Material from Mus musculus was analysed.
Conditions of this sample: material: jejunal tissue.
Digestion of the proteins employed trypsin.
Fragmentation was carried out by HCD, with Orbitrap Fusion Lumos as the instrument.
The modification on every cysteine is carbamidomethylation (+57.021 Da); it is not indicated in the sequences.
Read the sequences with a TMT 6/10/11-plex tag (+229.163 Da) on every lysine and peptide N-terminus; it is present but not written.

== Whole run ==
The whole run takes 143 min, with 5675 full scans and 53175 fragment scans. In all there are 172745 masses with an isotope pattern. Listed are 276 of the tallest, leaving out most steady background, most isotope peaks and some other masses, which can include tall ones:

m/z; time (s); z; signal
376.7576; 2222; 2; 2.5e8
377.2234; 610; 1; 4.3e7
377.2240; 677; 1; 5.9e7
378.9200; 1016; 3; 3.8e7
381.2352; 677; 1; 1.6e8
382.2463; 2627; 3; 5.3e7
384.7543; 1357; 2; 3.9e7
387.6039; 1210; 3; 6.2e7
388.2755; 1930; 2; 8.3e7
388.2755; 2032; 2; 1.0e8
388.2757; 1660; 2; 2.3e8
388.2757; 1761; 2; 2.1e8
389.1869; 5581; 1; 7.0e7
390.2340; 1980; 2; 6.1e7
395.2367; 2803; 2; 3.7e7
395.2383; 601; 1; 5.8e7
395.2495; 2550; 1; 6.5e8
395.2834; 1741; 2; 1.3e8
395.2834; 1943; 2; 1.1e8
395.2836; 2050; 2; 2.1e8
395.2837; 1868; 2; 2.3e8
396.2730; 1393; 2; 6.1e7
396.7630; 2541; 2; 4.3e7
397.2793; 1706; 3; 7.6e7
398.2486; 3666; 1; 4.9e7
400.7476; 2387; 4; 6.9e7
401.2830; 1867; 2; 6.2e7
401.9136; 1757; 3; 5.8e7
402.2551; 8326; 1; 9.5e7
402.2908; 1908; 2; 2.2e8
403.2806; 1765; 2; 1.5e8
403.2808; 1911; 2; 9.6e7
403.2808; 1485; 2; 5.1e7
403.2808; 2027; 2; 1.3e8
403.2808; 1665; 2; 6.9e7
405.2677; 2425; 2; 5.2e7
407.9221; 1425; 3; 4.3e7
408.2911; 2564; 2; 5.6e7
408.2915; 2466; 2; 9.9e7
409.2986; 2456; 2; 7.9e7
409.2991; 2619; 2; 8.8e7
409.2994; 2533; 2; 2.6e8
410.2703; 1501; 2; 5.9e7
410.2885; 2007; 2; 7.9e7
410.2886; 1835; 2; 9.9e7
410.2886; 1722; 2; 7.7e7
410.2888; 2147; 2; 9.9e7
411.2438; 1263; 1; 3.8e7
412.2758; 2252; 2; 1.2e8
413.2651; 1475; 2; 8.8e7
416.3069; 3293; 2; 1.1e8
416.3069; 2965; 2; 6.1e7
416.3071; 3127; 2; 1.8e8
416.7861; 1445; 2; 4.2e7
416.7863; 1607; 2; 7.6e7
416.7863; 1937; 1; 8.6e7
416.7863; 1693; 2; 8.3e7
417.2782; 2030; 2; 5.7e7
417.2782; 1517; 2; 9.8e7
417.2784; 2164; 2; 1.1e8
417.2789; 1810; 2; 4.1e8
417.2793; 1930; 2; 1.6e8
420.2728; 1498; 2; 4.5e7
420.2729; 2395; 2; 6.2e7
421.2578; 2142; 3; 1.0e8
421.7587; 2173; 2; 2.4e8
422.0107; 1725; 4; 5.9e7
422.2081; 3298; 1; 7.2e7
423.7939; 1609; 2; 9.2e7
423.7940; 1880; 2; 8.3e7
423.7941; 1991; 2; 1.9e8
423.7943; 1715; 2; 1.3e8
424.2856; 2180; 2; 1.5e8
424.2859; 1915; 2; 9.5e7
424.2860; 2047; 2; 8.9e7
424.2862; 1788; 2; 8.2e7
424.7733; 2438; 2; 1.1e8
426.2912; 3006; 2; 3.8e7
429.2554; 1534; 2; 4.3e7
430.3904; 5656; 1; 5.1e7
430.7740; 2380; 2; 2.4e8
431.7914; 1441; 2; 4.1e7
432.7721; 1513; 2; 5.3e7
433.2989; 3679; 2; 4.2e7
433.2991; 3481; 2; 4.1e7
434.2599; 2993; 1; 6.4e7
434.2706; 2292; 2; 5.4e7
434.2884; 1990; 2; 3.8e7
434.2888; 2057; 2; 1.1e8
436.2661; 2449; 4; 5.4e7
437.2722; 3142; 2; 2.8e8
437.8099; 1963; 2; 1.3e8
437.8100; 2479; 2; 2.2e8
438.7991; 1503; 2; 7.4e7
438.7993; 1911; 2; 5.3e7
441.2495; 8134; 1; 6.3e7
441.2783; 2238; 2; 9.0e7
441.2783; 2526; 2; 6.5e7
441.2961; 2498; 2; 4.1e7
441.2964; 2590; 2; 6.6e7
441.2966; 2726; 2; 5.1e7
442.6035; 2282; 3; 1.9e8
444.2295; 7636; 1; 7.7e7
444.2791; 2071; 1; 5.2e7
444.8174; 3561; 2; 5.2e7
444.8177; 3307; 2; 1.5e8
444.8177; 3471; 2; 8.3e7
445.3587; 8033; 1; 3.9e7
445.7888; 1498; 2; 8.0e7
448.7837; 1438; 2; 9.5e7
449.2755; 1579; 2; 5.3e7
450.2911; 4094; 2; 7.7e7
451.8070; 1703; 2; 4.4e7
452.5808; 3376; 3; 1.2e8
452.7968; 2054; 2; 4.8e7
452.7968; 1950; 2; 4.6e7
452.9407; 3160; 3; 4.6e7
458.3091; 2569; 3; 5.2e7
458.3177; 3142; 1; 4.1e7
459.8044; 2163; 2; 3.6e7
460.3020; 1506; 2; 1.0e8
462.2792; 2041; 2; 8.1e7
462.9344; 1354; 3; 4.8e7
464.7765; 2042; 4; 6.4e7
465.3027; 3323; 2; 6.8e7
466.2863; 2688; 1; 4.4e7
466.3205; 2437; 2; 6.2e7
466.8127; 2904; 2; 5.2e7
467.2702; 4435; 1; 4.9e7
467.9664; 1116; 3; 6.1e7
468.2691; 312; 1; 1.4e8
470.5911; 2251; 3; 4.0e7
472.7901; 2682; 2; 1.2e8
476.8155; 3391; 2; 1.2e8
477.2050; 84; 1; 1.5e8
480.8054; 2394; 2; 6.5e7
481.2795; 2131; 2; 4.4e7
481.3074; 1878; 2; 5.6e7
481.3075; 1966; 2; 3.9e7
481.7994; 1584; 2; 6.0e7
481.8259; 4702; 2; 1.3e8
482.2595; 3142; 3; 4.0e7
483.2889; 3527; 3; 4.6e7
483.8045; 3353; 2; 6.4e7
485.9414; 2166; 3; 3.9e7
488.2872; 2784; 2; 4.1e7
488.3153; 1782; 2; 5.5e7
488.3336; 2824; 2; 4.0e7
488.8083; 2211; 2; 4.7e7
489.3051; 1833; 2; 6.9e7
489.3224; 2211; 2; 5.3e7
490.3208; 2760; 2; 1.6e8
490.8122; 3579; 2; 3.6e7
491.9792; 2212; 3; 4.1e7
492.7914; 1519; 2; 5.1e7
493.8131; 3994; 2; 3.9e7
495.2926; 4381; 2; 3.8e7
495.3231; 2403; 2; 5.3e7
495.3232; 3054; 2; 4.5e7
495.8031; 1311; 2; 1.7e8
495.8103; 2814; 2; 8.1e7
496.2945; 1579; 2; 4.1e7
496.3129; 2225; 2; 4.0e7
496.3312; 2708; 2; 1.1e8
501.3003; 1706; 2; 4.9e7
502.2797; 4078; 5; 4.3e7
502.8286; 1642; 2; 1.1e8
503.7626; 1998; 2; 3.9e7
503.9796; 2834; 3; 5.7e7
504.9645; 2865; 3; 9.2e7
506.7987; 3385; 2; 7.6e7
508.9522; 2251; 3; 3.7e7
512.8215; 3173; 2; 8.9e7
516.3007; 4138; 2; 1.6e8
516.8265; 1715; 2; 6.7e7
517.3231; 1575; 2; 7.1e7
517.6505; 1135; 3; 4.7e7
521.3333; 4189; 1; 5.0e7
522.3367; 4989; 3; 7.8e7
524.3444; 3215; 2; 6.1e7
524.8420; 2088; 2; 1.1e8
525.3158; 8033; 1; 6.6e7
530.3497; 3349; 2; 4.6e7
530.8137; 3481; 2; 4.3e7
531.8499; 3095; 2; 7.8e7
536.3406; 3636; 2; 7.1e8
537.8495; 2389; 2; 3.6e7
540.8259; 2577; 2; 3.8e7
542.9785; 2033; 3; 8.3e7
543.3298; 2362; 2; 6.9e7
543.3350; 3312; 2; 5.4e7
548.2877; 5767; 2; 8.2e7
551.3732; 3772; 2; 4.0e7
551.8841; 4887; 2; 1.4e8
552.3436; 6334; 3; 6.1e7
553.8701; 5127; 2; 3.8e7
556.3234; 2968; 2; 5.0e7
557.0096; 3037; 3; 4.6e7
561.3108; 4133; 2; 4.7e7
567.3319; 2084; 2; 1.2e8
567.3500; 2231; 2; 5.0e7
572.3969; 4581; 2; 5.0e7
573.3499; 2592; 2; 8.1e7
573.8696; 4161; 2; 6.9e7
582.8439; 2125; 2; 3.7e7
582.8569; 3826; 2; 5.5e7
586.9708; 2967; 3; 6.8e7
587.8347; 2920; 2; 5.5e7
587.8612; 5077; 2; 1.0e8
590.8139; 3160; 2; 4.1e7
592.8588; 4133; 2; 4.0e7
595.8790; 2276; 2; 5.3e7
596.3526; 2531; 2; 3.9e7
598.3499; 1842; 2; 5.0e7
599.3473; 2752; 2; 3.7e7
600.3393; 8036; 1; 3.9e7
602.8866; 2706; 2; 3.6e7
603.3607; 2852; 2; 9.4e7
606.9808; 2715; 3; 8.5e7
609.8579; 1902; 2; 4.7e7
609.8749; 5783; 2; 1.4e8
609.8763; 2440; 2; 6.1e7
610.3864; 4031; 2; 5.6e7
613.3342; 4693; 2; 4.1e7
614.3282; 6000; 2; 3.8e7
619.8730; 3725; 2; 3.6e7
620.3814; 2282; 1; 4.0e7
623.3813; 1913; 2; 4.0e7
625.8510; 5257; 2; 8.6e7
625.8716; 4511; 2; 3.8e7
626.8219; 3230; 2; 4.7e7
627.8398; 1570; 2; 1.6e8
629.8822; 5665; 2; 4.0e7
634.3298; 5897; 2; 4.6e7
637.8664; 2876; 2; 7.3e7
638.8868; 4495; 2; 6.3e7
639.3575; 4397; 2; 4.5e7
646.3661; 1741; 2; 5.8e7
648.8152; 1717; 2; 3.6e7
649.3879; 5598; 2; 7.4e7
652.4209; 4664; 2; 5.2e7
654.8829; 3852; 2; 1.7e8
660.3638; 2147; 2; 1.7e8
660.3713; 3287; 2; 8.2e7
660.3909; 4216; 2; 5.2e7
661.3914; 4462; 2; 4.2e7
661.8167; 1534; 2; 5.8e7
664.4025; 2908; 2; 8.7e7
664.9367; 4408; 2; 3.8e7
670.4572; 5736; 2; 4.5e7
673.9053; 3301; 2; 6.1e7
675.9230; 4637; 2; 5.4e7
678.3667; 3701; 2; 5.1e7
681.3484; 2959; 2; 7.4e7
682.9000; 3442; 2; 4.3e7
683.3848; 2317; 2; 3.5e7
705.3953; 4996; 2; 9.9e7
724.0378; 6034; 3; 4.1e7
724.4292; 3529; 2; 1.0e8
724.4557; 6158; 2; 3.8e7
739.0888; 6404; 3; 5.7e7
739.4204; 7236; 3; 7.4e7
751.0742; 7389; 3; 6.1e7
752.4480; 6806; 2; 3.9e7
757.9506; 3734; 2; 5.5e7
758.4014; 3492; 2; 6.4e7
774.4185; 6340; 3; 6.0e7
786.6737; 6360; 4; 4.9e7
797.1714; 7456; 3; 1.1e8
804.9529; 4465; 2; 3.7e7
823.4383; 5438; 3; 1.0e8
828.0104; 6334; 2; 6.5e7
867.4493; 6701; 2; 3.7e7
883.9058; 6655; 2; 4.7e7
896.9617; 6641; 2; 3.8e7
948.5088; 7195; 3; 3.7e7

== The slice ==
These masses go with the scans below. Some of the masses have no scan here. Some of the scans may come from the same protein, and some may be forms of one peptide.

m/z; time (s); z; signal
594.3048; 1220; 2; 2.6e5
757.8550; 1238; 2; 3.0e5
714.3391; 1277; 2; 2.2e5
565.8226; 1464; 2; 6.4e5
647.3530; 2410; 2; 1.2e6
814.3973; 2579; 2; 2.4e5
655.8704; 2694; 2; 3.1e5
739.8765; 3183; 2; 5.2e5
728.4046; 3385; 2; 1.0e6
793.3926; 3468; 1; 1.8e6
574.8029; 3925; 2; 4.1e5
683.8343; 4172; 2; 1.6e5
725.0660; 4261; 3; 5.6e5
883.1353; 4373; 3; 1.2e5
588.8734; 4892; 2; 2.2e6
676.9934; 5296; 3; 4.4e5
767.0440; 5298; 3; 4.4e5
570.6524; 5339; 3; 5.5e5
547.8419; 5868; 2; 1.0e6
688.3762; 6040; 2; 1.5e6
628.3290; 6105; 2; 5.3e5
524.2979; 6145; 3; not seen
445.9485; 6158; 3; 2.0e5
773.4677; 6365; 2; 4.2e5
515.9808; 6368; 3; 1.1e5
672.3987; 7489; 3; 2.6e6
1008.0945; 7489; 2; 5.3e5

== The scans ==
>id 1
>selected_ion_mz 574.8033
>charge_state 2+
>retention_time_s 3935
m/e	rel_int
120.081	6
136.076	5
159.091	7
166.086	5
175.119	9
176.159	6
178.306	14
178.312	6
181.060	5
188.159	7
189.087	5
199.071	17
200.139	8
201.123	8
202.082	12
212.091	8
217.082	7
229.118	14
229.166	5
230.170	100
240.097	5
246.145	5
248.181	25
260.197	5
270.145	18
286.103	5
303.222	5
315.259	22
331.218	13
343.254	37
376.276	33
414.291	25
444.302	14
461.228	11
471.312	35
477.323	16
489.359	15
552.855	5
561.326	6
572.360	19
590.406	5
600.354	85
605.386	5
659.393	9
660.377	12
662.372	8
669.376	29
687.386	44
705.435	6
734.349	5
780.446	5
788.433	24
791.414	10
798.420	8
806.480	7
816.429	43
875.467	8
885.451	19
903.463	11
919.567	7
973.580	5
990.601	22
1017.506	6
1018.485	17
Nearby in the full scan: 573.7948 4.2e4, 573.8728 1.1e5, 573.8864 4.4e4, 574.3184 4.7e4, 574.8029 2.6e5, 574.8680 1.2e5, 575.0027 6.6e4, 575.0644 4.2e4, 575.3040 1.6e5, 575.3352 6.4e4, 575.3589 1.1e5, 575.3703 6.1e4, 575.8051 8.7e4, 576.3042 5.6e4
Identified fragments: [(229.118, "y2-17"), (230.170, "whole tag"), (246.145, "y2"), (315.259, "a1"), (343.254, "b1"), (414.291, "b2"), (471.312, "b3"), (572.360, "a4"), (600.354, "b4"), (659.393, "a5"), (669.376, "b5-18"), (687.386, "b5"), (788.433, "a6"), (798.420, "b6-18"), (816.429, "b6"), (875.467, "a7"), (885.451, "b7-18"), (903.463, "b7"), (1017.506, "b8")]
Shortlist:
#1 LAGESESNL: confident, 99%
From: Transitional endoplasmic reticulum ATPase (Vcp, Q01853)

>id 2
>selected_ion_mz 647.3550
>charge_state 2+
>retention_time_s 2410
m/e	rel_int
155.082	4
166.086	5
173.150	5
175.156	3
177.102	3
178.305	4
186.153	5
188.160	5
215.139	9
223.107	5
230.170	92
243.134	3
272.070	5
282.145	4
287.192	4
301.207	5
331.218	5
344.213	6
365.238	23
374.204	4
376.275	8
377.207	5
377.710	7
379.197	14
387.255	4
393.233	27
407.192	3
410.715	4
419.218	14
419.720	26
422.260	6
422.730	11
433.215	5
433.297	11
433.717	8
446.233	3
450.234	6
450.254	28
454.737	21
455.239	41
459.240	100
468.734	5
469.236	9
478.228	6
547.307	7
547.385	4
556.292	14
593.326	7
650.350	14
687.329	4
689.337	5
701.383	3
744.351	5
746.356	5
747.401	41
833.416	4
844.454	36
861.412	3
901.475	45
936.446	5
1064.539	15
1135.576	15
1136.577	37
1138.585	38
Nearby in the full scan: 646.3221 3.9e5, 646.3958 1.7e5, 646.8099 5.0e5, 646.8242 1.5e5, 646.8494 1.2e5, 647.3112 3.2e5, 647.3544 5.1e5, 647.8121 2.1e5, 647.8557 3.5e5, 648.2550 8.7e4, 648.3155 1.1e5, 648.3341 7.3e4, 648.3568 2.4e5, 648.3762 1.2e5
Identified fragments: [(230.170, "whole tag"), (365.238, "a1"), (374.204, "y5(2+)"), (376.275, "y1"), (393.233, "b1"), (422.260, "a2"), (422.730, "y6(2+)"), (433.297, "y2"), (450.254, "b2"), (547.307, "b3"), (593.326, "y3"), (650.350, "y4"), (701.383, "b5"), (747.401, "y5"), (833.416, "a6"), (844.454, "y6"), (861.412, "b6"), (901.475, "y7")]
Shortlist:
#1 YGPPGCGK: confident, 99%
From: Transitional endoplasmic reticulum ATPase (Vcp, Q01853) (or a close relative)

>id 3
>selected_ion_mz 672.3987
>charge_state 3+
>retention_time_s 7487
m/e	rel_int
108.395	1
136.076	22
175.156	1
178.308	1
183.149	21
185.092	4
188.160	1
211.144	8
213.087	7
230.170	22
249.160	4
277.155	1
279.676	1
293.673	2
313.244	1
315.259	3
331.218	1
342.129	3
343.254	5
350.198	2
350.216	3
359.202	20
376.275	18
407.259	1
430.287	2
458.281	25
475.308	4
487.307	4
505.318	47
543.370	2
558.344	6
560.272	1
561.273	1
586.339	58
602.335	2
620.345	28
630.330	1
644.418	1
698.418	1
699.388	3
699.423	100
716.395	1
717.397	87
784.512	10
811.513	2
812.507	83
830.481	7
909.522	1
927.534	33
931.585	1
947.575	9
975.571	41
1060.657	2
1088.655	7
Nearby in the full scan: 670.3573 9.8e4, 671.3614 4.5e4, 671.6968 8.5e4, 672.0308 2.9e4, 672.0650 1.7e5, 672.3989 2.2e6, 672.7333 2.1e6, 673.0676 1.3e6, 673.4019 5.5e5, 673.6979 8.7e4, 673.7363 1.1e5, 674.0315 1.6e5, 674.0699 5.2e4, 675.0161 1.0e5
Identified fragments: [(136.076, "Imm-Y"), (183.149, "int. IP-28"), (185.092, "int. PD-28"), (211.144, "int. IP"), (213.087, "int. PD"), (230.170, "whole tag"), (249.160, "int. IY-28"), (277.155, "int. IY"), (315.259, "a1"), (342.129, "int. PDE"), (343.254, "b1"), (350.198, "y4-18(2+)"), (359.202, "y4(2+)"), (376.275, "y1"), (430.287, "a2"), (458.281, "b2"), (487.307, "y2-18"), (505.318, "y2"), (558.344, "a3"), (586.339, "b3"), (602.335, "y3-18"), (620.345, "y3"), (699.388, "y4-18"), (699.423, "b4"), (717.397, "y4"), (784.512, "a5"), (812.507, "b5"), (830.481, "y5"), (909.522, "y6-18"), (927.534, "y6"), (947.575, "a6"), (975.571, "b6"), (1060.657, "a7"), (1088.655, "b7")]
Shortlist:
#1 LDQLIYIPLPDEK: confident, 99%
From: Transitional endoplasmic reticulum ATPase (Vcp, Q01853)

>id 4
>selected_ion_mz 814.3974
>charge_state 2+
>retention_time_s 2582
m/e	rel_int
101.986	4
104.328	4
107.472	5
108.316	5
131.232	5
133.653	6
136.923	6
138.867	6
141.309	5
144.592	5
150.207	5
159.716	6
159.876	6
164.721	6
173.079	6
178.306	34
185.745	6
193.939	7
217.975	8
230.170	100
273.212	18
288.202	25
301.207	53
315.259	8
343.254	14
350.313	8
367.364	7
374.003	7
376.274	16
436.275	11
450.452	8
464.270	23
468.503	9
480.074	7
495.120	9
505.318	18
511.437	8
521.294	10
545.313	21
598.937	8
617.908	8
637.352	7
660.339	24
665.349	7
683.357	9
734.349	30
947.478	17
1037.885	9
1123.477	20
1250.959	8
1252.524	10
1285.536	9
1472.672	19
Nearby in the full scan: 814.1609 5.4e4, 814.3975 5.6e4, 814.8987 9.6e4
Identified fragments: [(230.170, "whole tag"), (315.259, "a1"), (343.254, "b1"), (376.274, "y1"), (505.318, "y2"), (545.313, "b3"), (660.339, "b4"), (1123.477, "b8"), (1252.524, "b9"), (1285.536, "y9")]
Shortlist:
#1 LSDDTCSDEK: confident, 99%
From: Transitional endoplasmic reticulum ATPase (Vcp, Q01853)

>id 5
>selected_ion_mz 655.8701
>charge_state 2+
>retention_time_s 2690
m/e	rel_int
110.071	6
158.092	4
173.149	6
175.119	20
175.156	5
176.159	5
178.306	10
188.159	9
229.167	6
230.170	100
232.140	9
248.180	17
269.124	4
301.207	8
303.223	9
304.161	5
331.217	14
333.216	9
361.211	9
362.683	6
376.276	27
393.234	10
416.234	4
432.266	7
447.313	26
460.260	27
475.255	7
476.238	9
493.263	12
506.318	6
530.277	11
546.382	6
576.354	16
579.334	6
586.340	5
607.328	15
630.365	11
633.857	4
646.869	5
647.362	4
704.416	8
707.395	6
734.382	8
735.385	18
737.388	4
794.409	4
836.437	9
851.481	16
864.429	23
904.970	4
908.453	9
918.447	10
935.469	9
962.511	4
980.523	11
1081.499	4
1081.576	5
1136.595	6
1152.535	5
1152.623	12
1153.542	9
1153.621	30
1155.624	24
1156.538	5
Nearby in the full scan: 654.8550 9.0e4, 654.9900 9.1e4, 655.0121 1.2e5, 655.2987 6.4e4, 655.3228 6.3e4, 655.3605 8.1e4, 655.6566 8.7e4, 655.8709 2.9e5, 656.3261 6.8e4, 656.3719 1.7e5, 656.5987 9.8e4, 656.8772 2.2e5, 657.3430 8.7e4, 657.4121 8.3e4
Identified fragments: [(230.170, "whole tag"), (303.223, "a1"), (331.217, "b1"), (376.276, "y1"), (432.266, "a2"), (447.313, "y2"), (460.260, "b2"), (576.354, "y3"), (579.334, "a3"), (607.328, "b3"), (646.869, "precursor-18(2+)"), (647.362, "precursor-17(2+)"), (704.416, "y4"), (707.395, "a4"), (735.385, "b4"), (836.437, "a5"), (851.481, "y5"), (864.429, "b5"), (918.447, "b6-17"), (935.469, "b6"), (962.511, "y6-18"), (980.523, "y6")]
Shortlist:
#1 TEFQEAK: confident, 99%
From: Mannosyl-oligosaccharide 1,2-alpha-mannosidase IA (Man1a1, P45700)

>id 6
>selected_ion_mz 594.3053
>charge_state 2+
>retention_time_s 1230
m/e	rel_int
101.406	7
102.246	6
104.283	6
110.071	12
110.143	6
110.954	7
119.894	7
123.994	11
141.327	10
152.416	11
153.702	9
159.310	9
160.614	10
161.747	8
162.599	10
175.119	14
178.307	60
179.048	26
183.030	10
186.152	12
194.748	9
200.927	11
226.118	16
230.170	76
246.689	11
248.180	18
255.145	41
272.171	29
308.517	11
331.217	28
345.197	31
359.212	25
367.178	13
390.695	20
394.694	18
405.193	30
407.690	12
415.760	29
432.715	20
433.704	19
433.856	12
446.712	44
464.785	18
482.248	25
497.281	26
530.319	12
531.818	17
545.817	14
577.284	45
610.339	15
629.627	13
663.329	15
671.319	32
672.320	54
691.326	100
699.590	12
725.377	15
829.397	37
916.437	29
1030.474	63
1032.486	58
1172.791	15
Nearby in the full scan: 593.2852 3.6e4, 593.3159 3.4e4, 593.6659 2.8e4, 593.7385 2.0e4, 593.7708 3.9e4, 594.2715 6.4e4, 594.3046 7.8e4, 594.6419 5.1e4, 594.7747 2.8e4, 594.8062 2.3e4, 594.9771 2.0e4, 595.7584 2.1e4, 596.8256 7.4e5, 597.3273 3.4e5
Identified fragments: [(175.119, "y1"), (230.170, "whole tag"), (255.145, "y2-17"), (272.171, "y2"), (331.217, "a1"), (359.212, "b1"), (497.281, "y4"), (577.284, "b3"), (663.329, "a4"), (691.326, "b4"), (829.397, "y7"), (916.437, "b6")]
Shortlist:
#1 EMSNPQPR: possible, 45%
From: Guanylate cyclase activator 2B (Guca2b, O09051), if the peptide is right

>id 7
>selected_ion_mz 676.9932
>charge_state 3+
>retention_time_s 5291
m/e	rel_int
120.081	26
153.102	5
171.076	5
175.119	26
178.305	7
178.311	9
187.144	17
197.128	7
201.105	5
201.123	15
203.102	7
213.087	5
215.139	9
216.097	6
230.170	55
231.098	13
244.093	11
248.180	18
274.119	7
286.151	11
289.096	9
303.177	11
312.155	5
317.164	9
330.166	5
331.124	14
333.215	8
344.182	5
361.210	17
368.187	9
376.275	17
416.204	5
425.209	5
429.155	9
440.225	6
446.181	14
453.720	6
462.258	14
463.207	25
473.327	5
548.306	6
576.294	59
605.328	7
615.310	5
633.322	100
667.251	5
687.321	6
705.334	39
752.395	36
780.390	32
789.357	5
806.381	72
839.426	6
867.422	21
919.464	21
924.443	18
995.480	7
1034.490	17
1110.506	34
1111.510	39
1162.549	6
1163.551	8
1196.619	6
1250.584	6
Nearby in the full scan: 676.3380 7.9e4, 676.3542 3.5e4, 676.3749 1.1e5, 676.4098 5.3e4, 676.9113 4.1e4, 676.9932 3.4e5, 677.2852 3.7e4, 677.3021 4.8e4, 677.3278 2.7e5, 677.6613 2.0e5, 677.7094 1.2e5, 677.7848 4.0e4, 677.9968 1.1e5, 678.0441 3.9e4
Identified fragments: [(120.081, "Imm-F"), (175.119, "y1"), (187.144, "int. LT-28"), (197.128, "int. LT-18"), (203.102, "int. TE-28"), (213.087, "int. TE-18"), (215.139, "int. LT"), (216.097, "int. TN"), (230.170, "whole tag"), (231.098, "int. TE"), (244.093, "int. GAD"), (286.151, "y2-17"), (289.096, "int. CQ"), (303.177, "y2"), (312.155, "int. DLT-18"), (330.166, "int. DLT"), (331.124, "int. SGAD"), (333.215, "a1"), (344.182, "int. LTE"), (361.210, "b1"), (446.181, "y3-17"), (462.258, "b2"), (463.207, "y3"), (548.306, "a3"), (605.328, "a4"), (615.310, "b4-18"), (633.322, "b4"), (687.321, "y5-18"), (705.334, "y5"), (752.395, "a5"), (780.390, "b5"), (789.357, "y6-17"), (806.381, "y6"), (839.426, "a6"), (867.422, "b6"), (919.464, "y7"), (924.443, "b7"), (995.480, "b8"), (1034.490, "y8"), (1110.506, "b9"), (1111.510, "b9 13C"), (1162.549, "y10"), (1163.551, "y10 13C")]
Shortlist:
#1 MTNGFSGADLTEICQR: confident, 99%
From: Transitional endoplasmic reticulum ATPase (Vcp, Q01853)

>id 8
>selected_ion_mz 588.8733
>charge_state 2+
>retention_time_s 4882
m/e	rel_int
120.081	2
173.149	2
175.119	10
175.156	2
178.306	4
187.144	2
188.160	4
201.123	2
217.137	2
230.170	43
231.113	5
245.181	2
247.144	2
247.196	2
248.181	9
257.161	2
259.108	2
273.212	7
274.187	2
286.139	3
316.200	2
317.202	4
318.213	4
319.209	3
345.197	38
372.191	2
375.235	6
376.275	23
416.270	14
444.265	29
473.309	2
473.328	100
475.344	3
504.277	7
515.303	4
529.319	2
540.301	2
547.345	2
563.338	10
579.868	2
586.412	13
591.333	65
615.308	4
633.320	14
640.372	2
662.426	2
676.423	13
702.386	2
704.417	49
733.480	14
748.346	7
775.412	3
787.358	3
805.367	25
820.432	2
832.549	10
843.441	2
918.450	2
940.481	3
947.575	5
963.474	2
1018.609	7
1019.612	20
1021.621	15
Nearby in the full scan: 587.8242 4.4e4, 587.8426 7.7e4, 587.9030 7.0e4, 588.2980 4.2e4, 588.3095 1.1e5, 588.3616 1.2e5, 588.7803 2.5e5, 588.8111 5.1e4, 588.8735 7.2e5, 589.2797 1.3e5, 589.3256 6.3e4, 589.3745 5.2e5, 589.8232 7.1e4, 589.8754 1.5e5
Identified fragments: none
Shortlist: unassigned

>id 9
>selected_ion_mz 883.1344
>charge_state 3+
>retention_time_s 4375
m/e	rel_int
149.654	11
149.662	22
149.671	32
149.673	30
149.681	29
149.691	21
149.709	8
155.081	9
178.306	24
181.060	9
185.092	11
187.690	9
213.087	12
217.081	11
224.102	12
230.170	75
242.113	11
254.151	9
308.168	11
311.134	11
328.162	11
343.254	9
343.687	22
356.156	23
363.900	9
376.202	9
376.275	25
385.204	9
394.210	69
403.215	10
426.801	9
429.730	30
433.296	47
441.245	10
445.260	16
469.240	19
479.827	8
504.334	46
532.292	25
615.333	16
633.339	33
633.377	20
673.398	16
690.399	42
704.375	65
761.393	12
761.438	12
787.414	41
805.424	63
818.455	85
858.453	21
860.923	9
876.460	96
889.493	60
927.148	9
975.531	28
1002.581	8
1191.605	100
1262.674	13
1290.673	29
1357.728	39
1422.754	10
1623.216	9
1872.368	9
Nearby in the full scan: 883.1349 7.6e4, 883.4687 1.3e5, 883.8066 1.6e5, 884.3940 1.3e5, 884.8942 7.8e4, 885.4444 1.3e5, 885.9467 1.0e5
Identified fragments: [(185.092, "int. PS"), (217.081, "int. TD"), (224.102, "int. PSG-18"), (230.170, "whole tag"), (242.113, "int. PSG"), (356.156, "int. PSGN"), (376.275, "y1"), (433.296, "y2"), (445.260, "b3"), (469.240, "int. PSGNL"), (504.334, "y3"), (532.292, "b4"), (615.333, "b5-18"), (633.339, "b5"), (633.377, "y4"), (690.399, "y5"), (704.375, "b6"), (761.438, "y6"), (787.414, "b7-18"), (805.424, "b7"), (818.455, "y7"), (858.453, "b8-18"), (876.460, "b8"), (889.493, "y8"), (975.531, "b9"), (1002.581, "y9"), (1191.605, "b11"), (1262.674, "a12"), (1290.673, "b12"), (1357.728, "y13")]
Shortlist:
#1 SGASTATAVTDVPSGNLAGAGEAGK: confident, 99%
From: Coronin-1B (Coro1b, Q9WUM3)

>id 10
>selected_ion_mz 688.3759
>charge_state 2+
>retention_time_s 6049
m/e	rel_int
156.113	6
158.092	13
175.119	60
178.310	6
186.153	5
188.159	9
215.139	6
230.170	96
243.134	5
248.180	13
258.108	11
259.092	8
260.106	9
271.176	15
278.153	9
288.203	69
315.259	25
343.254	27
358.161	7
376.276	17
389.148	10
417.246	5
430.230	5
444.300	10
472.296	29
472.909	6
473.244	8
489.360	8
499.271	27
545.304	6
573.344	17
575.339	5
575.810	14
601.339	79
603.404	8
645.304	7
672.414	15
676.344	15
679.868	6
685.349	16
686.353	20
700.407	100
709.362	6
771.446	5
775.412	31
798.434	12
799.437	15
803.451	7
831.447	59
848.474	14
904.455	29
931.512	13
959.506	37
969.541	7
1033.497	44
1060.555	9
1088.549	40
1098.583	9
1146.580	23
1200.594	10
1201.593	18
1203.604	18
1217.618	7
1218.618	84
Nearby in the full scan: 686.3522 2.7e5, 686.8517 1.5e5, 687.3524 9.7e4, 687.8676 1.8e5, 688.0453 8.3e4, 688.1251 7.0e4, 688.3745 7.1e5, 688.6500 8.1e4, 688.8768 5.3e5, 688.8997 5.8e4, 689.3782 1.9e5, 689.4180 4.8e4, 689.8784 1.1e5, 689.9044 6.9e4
Identified fragments: [(158.092, "y1-17"), (175.119, "y1"), (215.139, "int. EL-28"), (230.170, "whole tag"), (243.134, "int. EL"), (258.108, "int. QE"), (259.092, "int. EE"), (260.106, "int. MQ"), (271.176, "y2-17"), (288.203, "y2"), (315.259, "a1"), (343.254, "b1"), (358.161, "int. EEV"), (389.148, "int. MQE"), (417.246, "y3"), (444.300, "a2"), (472.296, "b2"), (545.304, "y4"), (573.344, "a3"), (601.339, "b3"), (672.414, "a4"), (676.344, "y5"), (679.868, "precursor-17(2+)"), (700.407, "b4"), (775.412, "y6"), (803.451, "a5"), (831.447, "b5"), (904.455, "y7"), (931.512, "a6"), (959.506, "b6"), (1033.497, "y8"), (1060.555, "a7"), (1088.549, "b7")]
Shortlist:
#1 LEEVMQELR: confident, 99%
From: Coronin-1B (Coro1b, Q9WUM3)

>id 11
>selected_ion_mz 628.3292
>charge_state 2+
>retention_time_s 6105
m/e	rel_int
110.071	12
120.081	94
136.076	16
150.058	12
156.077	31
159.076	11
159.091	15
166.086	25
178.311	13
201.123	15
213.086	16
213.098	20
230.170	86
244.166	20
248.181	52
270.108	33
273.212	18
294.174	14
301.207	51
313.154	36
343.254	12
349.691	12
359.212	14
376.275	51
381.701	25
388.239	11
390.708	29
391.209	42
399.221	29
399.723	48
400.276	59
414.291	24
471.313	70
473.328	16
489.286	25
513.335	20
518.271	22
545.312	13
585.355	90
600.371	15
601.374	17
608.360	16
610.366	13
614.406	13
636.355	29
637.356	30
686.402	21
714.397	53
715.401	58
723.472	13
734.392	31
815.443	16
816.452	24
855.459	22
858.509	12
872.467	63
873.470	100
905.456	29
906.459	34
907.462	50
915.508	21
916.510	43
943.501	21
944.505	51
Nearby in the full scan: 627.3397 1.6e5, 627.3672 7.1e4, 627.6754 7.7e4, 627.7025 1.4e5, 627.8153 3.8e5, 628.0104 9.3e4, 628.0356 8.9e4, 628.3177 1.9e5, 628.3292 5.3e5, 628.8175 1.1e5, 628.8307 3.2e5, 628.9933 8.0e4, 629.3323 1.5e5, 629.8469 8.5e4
Identified fragments: [(120.081, "Imm-F"), (166.086, "y1"), (230.170, "whole tag"), (273.212, "a1"), (301.207, "b1"), (313.154, "y2"), (400.276, "b2"), (471.313, "b3"), (585.355, "b4"), (686.402, "a5"), (714.397, "b5"), (815.443, "b6"), (872.467, "b7"), (915.508, "a8"), (943.501, "b8")]
Shortlist:
#1 AVANETGAFF: confident, 99%
From: Transitional endoplasmic reticulum ATPase (Vcp, Q01853)

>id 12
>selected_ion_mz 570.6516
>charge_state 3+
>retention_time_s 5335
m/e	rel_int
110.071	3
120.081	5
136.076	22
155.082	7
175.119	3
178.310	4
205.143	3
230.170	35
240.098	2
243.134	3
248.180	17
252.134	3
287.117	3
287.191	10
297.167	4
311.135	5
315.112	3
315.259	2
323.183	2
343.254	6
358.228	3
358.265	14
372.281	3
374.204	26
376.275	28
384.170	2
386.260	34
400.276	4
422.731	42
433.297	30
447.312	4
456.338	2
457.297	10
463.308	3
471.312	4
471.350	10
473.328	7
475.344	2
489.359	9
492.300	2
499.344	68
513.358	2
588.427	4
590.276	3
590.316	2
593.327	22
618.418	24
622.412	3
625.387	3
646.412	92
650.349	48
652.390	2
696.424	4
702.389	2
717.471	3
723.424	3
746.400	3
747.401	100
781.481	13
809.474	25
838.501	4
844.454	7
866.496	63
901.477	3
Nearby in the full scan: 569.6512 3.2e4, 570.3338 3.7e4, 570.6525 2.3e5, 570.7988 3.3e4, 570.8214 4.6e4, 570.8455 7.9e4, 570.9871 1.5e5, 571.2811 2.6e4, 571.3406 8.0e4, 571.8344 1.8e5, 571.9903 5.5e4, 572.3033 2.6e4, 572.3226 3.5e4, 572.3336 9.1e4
Compared with scan 2, this peptide measures about 416.24 Da heavier. Recurring here: that scan's y2, y3, y4, y5, y5(2+), y6, y6(2+) and y7. Moved by the same mass: that scan's b1 to 809.474 (b5 here), b2 to 866.496 (b6 here).
Identified fragments: [(120.081, "Imm-F"), (136.076, "Imm-Y"), (155.082, "int. GP"), (230.170, "whole tag"), (252.134, "int. GPP"), (287.191, "b1"), (297.167, "y3(2+)"), (315.112, "int. PGC"), (358.265, "a2"), (374.204, "y5(2+)"), (376.275, "y1"), (386.260, "b2"), (422.731, "y6(2+)"), (433.297, "y2"), (471.350, "a3"), (499.344, "b3"), (593.327, "y3"), (618.418, "a4"), (646.412, "b4"), (650.349, "y4"), (747.401, "y5"), (781.481, "a5"), (809.474, "b5"), (838.501, "a6"), (844.454, "y6"), (866.496, "b6"), (901.477, "y7")]
Shortlist:
#1 GVLFYGPPGCGK: confident, 99%
From: Transitional endoplasmic reticulum ATPase (Vcp, Q01853)

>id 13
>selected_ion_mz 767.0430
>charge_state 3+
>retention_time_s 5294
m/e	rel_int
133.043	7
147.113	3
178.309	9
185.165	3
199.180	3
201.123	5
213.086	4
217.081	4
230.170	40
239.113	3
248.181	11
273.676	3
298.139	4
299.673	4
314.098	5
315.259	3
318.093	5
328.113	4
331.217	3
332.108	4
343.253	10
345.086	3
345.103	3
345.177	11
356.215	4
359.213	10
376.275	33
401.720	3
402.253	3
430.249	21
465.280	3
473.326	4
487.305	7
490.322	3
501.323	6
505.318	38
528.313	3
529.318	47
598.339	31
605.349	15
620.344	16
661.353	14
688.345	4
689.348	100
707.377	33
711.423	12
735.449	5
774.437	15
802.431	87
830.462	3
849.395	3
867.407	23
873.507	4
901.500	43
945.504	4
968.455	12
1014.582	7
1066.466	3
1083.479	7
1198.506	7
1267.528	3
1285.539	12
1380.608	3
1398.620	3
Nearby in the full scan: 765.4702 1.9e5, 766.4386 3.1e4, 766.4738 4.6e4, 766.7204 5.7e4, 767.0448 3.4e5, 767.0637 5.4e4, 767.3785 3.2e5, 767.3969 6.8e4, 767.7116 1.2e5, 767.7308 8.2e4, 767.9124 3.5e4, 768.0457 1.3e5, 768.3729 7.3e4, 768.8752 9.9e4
Compared with scan 4, this peptide measures about 671.33 Da heavier. Recurring here: that scan's y1, y2 and y9. Shifted by that mass: scan 4's b1 to 1014.582 (b7 here).
Identified fragments: [(133.043, "Imm-C(cam)"), (201.123, "int. LS"), (217.081, "int. DT"), (230.170, "whole tag"), (314.098, "int. DDT-18"), (318.093, "int. SDD"), (331.217, "a1"), (332.108, "int. DDT"), (359.213, "b1"), (376.275, "y1"), (402.253, "a2"), (430.249, "b2"), (487.305, "y2-18"), (501.323, "a3"), (505.318, "y2"), (529.318, "b3"), (620.344, "y3"), (661.353, "a4"), (689.348, "b4"), (707.377, "y4"), (774.437, "a5"), (802.431, "b5"), (849.395, "y5-18"), (867.407, "y5"), (873.507, "a6"), (901.500, "b6"), (968.455, "y6"), (1014.582, "b7"), (1083.479, "y7"), (1198.506, "y8"), (1267.528, "y9-18"), (1285.539, "y9"), (1380.608, "y10-18"), (1398.620, "y10")]
Shortlist:
#1 EAVCIVLSDDTCSDEK: confident, 99%
From: Transitional endoplasmic reticulum ATPase (Vcp, Q01853)

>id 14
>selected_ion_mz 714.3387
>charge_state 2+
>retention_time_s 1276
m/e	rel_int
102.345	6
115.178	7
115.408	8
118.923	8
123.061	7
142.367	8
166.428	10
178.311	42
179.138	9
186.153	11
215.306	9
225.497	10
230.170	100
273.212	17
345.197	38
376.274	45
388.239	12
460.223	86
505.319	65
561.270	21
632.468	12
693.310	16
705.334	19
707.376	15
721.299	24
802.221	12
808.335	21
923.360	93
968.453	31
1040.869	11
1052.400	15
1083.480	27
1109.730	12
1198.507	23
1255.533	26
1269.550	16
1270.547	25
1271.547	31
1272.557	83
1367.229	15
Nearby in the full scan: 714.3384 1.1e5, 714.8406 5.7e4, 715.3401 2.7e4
Relative to scan 4, the neutral mass is about 200.12 Da lighter. Shared peaks include that scan's y1 and y2. Shifted by that mass: that scan's b3 to 345.197 (b1 here), b4 to 460.223 (b2 here), b8 to 923.360 (b6 here), b9 to 1052.400 (b7 here).
Identified fragments: [(230.170, "whole tag"), (345.197, "b1"), (376.274, "y1"), (460.223, "b2"), (505.319, "y2"), (561.270, "b3"), (693.310, "a4"), (705.334, "precursor-18(2+)"), (707.376, "y4"), (721.299, "b4"), (808.335, "b5"), (923.360, "b6"), (968.453, "y6"), (1052.400, "b7"), (1083.480, "y7")]
Shortlist:
#1 DDTCSDEK: confident, 99%
From: Transitional endoplasmic reticulum ATPase (Vcp, Q01853)

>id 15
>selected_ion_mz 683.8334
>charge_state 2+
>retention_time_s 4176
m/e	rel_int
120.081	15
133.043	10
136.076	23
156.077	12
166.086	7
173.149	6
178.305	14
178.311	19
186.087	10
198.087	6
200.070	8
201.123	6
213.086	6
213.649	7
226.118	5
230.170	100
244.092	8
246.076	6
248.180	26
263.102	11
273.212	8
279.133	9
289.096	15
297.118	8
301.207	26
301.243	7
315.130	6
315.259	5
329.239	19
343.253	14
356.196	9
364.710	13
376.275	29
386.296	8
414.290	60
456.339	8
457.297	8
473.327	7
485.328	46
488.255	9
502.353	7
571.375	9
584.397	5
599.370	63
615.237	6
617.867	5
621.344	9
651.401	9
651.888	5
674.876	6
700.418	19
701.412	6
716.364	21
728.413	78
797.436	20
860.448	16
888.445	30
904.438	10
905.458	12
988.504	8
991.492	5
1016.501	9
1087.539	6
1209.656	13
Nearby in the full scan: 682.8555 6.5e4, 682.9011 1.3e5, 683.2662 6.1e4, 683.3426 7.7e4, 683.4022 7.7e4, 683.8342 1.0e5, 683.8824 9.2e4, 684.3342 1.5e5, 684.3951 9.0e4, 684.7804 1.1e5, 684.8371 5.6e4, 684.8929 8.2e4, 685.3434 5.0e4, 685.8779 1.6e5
Identified fragments: [(120.081, "Imm-F"), (133.043, "Imm-C(cam)"), (166.086, "y1"), (230.170, "whole tag"), (263.102, "y2-17"), (273.212, "a1"), (297.118, "int. ANE-18"), (301.207, "b1"), (315.130, "int. ANE"), (386.296, "a2"), (414.290, "b2"), (485.328, "b3"), (571.375, "a4"), (599.370, "b4"), (700.418, "a5"), (728.413, "b5"), (860.448, "a6"), (888.445, "b6"), (988.504, "a7"), (1016.501, "b7"), (1087.539, "b8")]
Shortlist:
#1 AIANECQANF: confident, 99%
From: Transitional endoplasmic reticulum ATPase (Vcp, Q01853)

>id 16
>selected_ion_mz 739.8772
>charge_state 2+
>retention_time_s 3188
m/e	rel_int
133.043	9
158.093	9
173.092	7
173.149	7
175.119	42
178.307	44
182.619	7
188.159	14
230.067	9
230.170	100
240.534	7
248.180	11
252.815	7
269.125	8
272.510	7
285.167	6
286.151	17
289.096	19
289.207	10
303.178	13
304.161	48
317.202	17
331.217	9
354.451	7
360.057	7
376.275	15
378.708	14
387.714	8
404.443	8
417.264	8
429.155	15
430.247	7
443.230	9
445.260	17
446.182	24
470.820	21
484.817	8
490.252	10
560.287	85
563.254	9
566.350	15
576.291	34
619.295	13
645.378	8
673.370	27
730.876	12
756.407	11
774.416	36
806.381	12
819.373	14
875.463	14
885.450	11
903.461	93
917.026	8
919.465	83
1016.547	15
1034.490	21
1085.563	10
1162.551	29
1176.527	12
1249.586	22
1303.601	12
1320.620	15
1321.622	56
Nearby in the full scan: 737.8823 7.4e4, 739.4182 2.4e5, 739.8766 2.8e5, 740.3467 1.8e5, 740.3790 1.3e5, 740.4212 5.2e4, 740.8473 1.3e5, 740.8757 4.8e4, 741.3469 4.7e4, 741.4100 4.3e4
Relative to scan 7, the neutral mass is about 550.22 Da lighter. The peaks in common include that scan's y1, y2, y6, y7, y8 and y10. Moved by the same mass: scan 7's b6 to 317.202 (b1 here), b8 to 445.260 (b3 here), b9 to 560.287 (b4 here).
Identified fragments: [(133.043, "Imm-C(cam)"), (158.093, "y1-17"), (175.119, "y1"), (230.170, "whole tag"), (285.167, "y2-18"), (286.151, "y2-17"), (289.096, "int. CQ"), (289.207, "a1"), (303.178, "y2"), (317.202, "b1"), (417.264, "a3"), (445.260, "b3"), (446.182, "y3-17"), (560.287, "b4"), (576.291, "y4"), (645.378, "a5"), (673.370, "b5"), (730.876, "precursor-18(2+)"), (756.407, "b6-18"), (774.416, "b6"), (806.381, "y6"), (875.463, "a7"), (885.450, "b7-18"), (903.461, "b7"), (919.465, "y7"), (1016.547, "b8"), (1034.490, "y8"), (1162.551, "y10")]
Shortlist:
#1 SGADLTEICQR: confident, 99%
From: Transitional endoplasmic reticulum ATPase (Vcp, Q01853)

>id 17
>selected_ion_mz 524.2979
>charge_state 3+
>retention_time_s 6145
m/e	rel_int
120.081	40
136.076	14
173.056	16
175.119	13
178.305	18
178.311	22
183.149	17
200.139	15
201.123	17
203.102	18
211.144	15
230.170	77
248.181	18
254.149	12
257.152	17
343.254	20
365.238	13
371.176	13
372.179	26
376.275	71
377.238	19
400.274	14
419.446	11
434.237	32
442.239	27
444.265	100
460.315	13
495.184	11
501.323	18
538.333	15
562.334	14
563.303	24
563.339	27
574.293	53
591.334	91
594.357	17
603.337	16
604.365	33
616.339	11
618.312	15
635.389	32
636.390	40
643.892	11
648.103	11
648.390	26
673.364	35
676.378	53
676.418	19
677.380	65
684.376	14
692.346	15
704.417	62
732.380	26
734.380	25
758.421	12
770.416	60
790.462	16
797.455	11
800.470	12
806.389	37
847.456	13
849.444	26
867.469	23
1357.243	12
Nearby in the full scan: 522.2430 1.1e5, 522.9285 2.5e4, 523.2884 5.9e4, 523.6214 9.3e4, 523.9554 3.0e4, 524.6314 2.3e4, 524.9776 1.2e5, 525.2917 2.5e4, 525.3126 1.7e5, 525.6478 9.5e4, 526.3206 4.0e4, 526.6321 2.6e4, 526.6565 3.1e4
Identified fragments: [(120.081, "Imm-F"), (175.119, "y1"), (230.170, "whole tag"), (254.149, "int. PVG"), (434.237, "y8(2+)"), (444.265, "b2"), (563.339, "a3"), (574.293, "y5"), (591.334, "b3"), (673.364, "y6"), (676.418, "a4"), (704.417, "b4"), (770.416, "y7"), (867.469, "y8")]
Shortlist:
#1 VDFLPPVGVENR: confident, 99%
From: Mannosyl-oligosaccharide 1,2-alpha-mannosidase IA (Man1a1, P45700)

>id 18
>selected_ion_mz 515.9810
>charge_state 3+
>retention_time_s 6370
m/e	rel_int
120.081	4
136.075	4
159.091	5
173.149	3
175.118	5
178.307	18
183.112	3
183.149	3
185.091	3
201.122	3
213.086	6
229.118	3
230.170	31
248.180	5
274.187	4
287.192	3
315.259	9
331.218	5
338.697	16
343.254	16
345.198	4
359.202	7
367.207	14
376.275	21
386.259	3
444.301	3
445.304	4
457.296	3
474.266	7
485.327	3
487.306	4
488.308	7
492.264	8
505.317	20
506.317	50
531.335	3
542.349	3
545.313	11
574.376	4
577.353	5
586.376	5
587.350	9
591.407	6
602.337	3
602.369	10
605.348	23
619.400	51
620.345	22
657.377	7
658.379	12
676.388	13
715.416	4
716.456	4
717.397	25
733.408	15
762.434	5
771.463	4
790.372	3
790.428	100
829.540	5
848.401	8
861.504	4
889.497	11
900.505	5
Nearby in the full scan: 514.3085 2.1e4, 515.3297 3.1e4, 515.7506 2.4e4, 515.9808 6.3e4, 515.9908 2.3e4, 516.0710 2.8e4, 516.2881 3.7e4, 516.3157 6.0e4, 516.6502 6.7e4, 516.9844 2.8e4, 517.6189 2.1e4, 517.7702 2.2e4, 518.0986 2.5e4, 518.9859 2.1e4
Against scan 3, this peptide measures about 469.25 Da lighter. The peaks in common include that scan's b1, y1, y2, y3, y4 and y4(2+). Moved by the same mass: that scan's b6 to 506.317 (b2 here), b7 to 619.400 (b3 here).
Identified fragments: [(136.075, "Imm-Y"), (230.170, "whole tag"), (315.259, "a1"), (343.254, "b1"), (359.202, "y4(2+)"), (376.275, "y1"), (487.306, "y2-18"), (488.308, "b2-18"), (505.317, "y2"), (506.317, "b2"), (591.407, "a3"), (602.337, "y3-18"), (619.400, "b3"), (620.345, "y3"), (716.456, "b4"), (717.397, "y4"), (829.540, "b5")]
Shortlist:
#1 IYIPLPDEK: confident, 99%
From: Transitional endoplasmic reticulum ATPase (Vcp, Q01853)

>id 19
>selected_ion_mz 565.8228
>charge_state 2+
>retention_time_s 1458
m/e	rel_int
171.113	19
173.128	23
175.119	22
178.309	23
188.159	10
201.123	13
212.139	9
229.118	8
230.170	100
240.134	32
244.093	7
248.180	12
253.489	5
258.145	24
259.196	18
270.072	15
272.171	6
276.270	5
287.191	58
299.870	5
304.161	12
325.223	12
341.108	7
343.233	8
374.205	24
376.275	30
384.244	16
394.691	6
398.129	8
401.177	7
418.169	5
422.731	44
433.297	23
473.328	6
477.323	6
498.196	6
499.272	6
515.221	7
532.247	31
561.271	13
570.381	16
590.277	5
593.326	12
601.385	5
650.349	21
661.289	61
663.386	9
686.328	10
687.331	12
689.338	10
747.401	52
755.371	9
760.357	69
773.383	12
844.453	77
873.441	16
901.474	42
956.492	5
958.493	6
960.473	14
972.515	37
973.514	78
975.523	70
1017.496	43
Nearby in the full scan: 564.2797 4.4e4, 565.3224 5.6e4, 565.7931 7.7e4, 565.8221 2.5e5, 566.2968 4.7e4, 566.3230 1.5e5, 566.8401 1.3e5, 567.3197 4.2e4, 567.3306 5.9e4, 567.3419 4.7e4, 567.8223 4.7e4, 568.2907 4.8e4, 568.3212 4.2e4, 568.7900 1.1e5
Against scan 2, the neutral mass is about 163.06 Da lighter. Recurring here: scan 2's y1, y2, y3, y4, y5, y5(2+), y6 and y6(2+). Moved by the same mass: scan 2's b2 to 287.191 (b1 here), b3 to 384.244 (b2 here).
Identified fragments: [(230.170, "whole tag"), (259.196, "a1"), (287.191, "b1"), (374.205, "y5(2+)"), (376.275, "y1"), (384.244, "b2"), (422.731, "y6(2+)"), (433.297, "y2"), (593.326, "y3"), (650.349, "y4"), (747.401, "y5"), (755.371, "b6"), (844.453, "y6")]
Shortlist:
#1 GPPGCGK: confident, 99%
From: Transitional endoplasmic reticulum ATPase (Vcp, Q01853) (or a close relative)

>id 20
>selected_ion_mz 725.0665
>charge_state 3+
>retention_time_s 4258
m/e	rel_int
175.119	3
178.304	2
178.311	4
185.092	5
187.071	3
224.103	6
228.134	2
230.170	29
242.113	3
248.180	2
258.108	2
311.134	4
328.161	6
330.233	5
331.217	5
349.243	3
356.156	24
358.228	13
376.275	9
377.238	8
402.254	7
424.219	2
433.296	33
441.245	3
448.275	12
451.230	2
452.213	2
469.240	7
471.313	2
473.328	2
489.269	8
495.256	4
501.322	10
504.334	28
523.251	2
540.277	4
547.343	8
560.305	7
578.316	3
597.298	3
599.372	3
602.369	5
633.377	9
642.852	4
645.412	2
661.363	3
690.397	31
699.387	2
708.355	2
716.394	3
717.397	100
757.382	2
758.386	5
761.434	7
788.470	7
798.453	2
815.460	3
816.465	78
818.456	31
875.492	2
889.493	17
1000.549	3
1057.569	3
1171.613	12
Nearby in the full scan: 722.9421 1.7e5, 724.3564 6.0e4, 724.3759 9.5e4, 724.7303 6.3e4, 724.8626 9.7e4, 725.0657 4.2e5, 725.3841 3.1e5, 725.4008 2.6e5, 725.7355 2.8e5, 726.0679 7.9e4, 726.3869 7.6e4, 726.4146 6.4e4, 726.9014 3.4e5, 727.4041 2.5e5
Relative to scan 9, the neutral mass is about 474.20 Da lighter. Shared peaks include that scan's y1, y2, y3, y4, y5, y6, y7 and y8. Shifted by that mass: scan 9's b7 to 331.217 (b1 here), b8 to 402.254 (b2 here), b9 to 501.322 (b3 here), b11 to 717.397 (b5 here), b12 to 816.465 (b6 here).
Identified fragments: [(185.092, "int. PS"), (187.071, "int. GE"), (224.103, "int. PSG-18"), (228.134, "int. NL"), (230.170, "whole tag"), (242.113, "int. PSG"), (258.108, "int. AGE"), (331.217, "b1"), (356.156, "int. PSGN"), (376.275, "y1"), (402.254, "b2"), (433.296, "y2"), (469.240, "int. PSGNL"), (473.328, "a3"), (501.322, "b3"), (504.334, "y3"), (540.277, "int. PSGNLA"), (578.316, "y11-18(2+)"), (602.369, "b4"), (633.377, "y4"), (690.397, "y5"), (699.387, "b5-18"), (717.397, "b5"), (761.434, "y6"), (788.470, "a6"), (798.453, "b6-18"), (816.465, "b6"), (818.456, "y7"), (889.493, "y8"), (1000.549, "b8"), (1057.569, "b9"), (1171.613, "b10")]
Shortlist:
#1 TAVTDVPSGNLAGAGEAGK: confident, 99%
From: Coronin-1B (Coro1b, Q9WUM3)

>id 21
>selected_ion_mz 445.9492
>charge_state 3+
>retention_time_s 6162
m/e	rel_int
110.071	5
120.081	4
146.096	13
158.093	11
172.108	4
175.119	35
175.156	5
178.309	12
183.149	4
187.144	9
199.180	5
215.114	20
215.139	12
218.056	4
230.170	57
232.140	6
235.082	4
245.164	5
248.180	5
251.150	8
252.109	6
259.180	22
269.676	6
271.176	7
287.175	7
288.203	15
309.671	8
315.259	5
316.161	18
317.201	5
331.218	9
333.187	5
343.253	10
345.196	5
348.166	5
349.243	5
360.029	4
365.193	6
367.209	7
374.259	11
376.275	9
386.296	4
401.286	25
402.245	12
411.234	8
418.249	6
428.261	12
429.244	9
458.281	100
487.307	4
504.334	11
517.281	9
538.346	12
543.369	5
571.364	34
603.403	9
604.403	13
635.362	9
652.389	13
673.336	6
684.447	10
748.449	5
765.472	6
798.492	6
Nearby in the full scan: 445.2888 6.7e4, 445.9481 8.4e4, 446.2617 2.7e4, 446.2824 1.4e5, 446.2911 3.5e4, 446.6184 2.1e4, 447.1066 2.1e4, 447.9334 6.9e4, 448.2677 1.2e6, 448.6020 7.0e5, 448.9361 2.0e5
Identified fragments: [(110.071, "Imm-H"), (158.093, "y1-17"), (175.119, "y1"), (230.170, "whole tag"), (251.150, "int. HL"), (252.109, "int. NH"), (269.676, "y4(2+)"), (271.176, "y2-17"), (288.203, "y2"), (315.259, "a1"), (343.253, "b1"), (365.193, "int. LNH"), (401.286, "y3"), (458.281, "b2"), (538.346, "y4"), (543.369, "a3"), (571.364, "b3"), (635.362, "y5-17"), (652.389, "y5"), (684.447, "b4"), (748.449, "y6-17"), (765.472, "y6"), (798.492, "b5")]
Shortlist:
#1 IDLLNHLIR: confident, 99%
From: Receptor-interacting serine/threonine-protein kinase 1 (Ripk1, Q60855)

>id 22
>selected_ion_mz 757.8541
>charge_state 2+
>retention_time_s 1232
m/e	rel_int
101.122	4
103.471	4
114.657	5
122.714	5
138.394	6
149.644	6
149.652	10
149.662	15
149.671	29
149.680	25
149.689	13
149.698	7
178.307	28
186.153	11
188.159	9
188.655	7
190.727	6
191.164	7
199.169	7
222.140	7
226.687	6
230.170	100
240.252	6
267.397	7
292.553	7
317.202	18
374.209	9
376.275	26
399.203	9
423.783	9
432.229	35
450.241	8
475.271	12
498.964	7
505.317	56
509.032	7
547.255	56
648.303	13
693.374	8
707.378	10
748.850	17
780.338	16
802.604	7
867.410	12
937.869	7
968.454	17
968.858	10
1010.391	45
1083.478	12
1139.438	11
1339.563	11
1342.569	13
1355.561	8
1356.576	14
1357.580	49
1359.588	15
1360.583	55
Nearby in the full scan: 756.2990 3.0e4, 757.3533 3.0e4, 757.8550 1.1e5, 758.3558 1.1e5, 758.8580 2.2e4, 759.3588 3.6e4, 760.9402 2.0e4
Compared with scan 14, this peptide measures about 87.03 Da heavier. Recurring here: scan 14's y1, y2, y4, y6 and y7. Shifted by that mass: that scan's b1 to 432.229 (b2 here), b2 to 547.255 (b3 here), b3 to 648.303 (b4 here), b6 to 1010.391 (b7 here), b7 to 1139.438 (b8 here).
Identified fragments: [(230.170, "whole tag"), (317.202, "b1"), (376.275, "y1"), (432.229, "b2"), (505.317, "y2"), (547.255, "b3"), (648.303, "b4"), (707.378, "y4"), (748.850, "precursor-18(2+)"), (867.410, "y5"), (968.454, "y6"), (1010.391, "b7"), (1083.478, "y7"), (1139.438, "b8")]
Shortlist:
#1 SDDTCSDEK: confident, 99%
From: Transitional endoplasmic reticulum ATPase (Vcp, Q01853)

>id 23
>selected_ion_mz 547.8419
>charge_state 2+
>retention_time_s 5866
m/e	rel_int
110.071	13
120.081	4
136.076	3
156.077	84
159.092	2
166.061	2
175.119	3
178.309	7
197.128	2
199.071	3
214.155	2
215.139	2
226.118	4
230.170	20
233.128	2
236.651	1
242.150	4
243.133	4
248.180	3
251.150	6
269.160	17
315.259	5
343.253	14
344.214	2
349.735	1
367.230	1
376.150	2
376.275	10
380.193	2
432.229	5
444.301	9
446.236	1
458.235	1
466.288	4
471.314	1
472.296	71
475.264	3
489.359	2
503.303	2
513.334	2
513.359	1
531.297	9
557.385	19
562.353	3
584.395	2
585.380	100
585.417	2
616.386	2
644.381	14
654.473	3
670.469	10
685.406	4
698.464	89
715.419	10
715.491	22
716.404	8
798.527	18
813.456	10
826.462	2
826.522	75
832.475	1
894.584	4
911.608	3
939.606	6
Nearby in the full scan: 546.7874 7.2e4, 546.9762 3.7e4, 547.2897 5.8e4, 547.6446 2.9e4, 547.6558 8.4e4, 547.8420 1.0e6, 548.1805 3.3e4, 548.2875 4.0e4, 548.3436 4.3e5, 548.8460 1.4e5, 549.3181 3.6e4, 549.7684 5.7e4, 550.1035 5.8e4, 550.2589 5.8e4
Identified fragments: [(110.071, "Imm-H"), (156.077, "y1"), (214.155, "int. LQ-28"), (215.139, "int. EI-28"), (230.170, "whole tag"), (242.150, "int. LQ"), (243.133, "int. EI"), (251.150, "y2-18"), (269.160, "y2"), (315.259, "a1"), (343.253, "b1"), (380.193, "y3-17"), (444.301, "a2"), (472.296, "b2"), (557.385, "a3"), (585.380, "b3"), (670.469, "a4"), (698.464, "b4"), (798.527, "a5"), (826.522, "b5"), (911.608, "a6"), (939.606, "b6")]
Shortlist:
#1 LEILQIH: confident, 98%
From: Transitional endoplasmic reticulum ATPase (Vcp, Q01853)

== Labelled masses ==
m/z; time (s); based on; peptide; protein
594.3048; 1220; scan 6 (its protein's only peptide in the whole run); EMSNPQPR (only a guess); Guca2b, if the peptide is right (rests on one peptide)
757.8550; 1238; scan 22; SDDTCSDEK; Vcp
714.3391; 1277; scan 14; DDTCSDEK; Vcp
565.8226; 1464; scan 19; GPPGCGK; Vcp (or a close relative)
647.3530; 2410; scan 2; YGPPGCGK; Vcp (or a close relative)
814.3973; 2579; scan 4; LSDDTCSDEK; Vcp
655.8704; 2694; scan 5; TEFQEAK; Man1a1
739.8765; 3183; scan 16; SGADLTEICQR; Vcp
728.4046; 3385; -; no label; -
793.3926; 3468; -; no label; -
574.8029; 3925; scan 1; LAGESESNL; Vcp
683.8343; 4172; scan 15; AIANECQANF; Vcp
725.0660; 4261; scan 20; TAVTDVPSGNLAGAGEAGK; Coro1b
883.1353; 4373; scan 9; SGASTATAVTDVPSGNLAGAGEAGK; Coro1b
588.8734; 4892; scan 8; no label; -
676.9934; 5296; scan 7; MTNGFSGADLTEICQR; Vcp
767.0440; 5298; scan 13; EAVCIVLSDDTCSDEK; Vcp
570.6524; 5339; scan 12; GVLFYGPPGCGK; Vcp
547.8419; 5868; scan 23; LEILQIH; Vcp
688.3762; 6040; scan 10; LEEVMQELR; Coro1b
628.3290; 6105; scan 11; AVANETGAFF; Vcp
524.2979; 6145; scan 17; VDFLPPVGVENR; Man1a1
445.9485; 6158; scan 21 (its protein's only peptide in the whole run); IDLLNHLIR; Ripk1 (rests on one peptide)
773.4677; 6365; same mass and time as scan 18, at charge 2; IYIPLPDEK; Vcp
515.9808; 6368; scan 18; IYIPLPDEK; Vcp
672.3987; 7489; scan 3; LDQLIYIPLPDEK; Vcp
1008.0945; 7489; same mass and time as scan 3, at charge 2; LDQLIYIPLPDEK; Vcp

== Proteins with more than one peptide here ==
- Scans 1, 2, 3, 4, 7, 11, 12, 13, 14, 15, 16, 18, 19, 22 and 23: 15 peptides of Transitional endoplasmic reticulum ATPase (Vcp, Q01853). These scans cover residues 66-81, 257-266, 278-286, 378-384, 513-524, 530-539, 639-651 and 678-693 of its 806 residues. 2 of the peptides could also come from a close relative.
- Scans 5 and 17: 2 peptides of Mannosyl-oligosaccharide 1,2-alpha-mannosidase IA (Man1a1, P45700). These scans cover residues 176-187 and 257-263 of its 655 residues.
- Scans 9, 10 and 20: 3 peptides of Coronin-1B (Coro1b, Q9WUM3). These scans cover residues 423-456 of its 484 residues.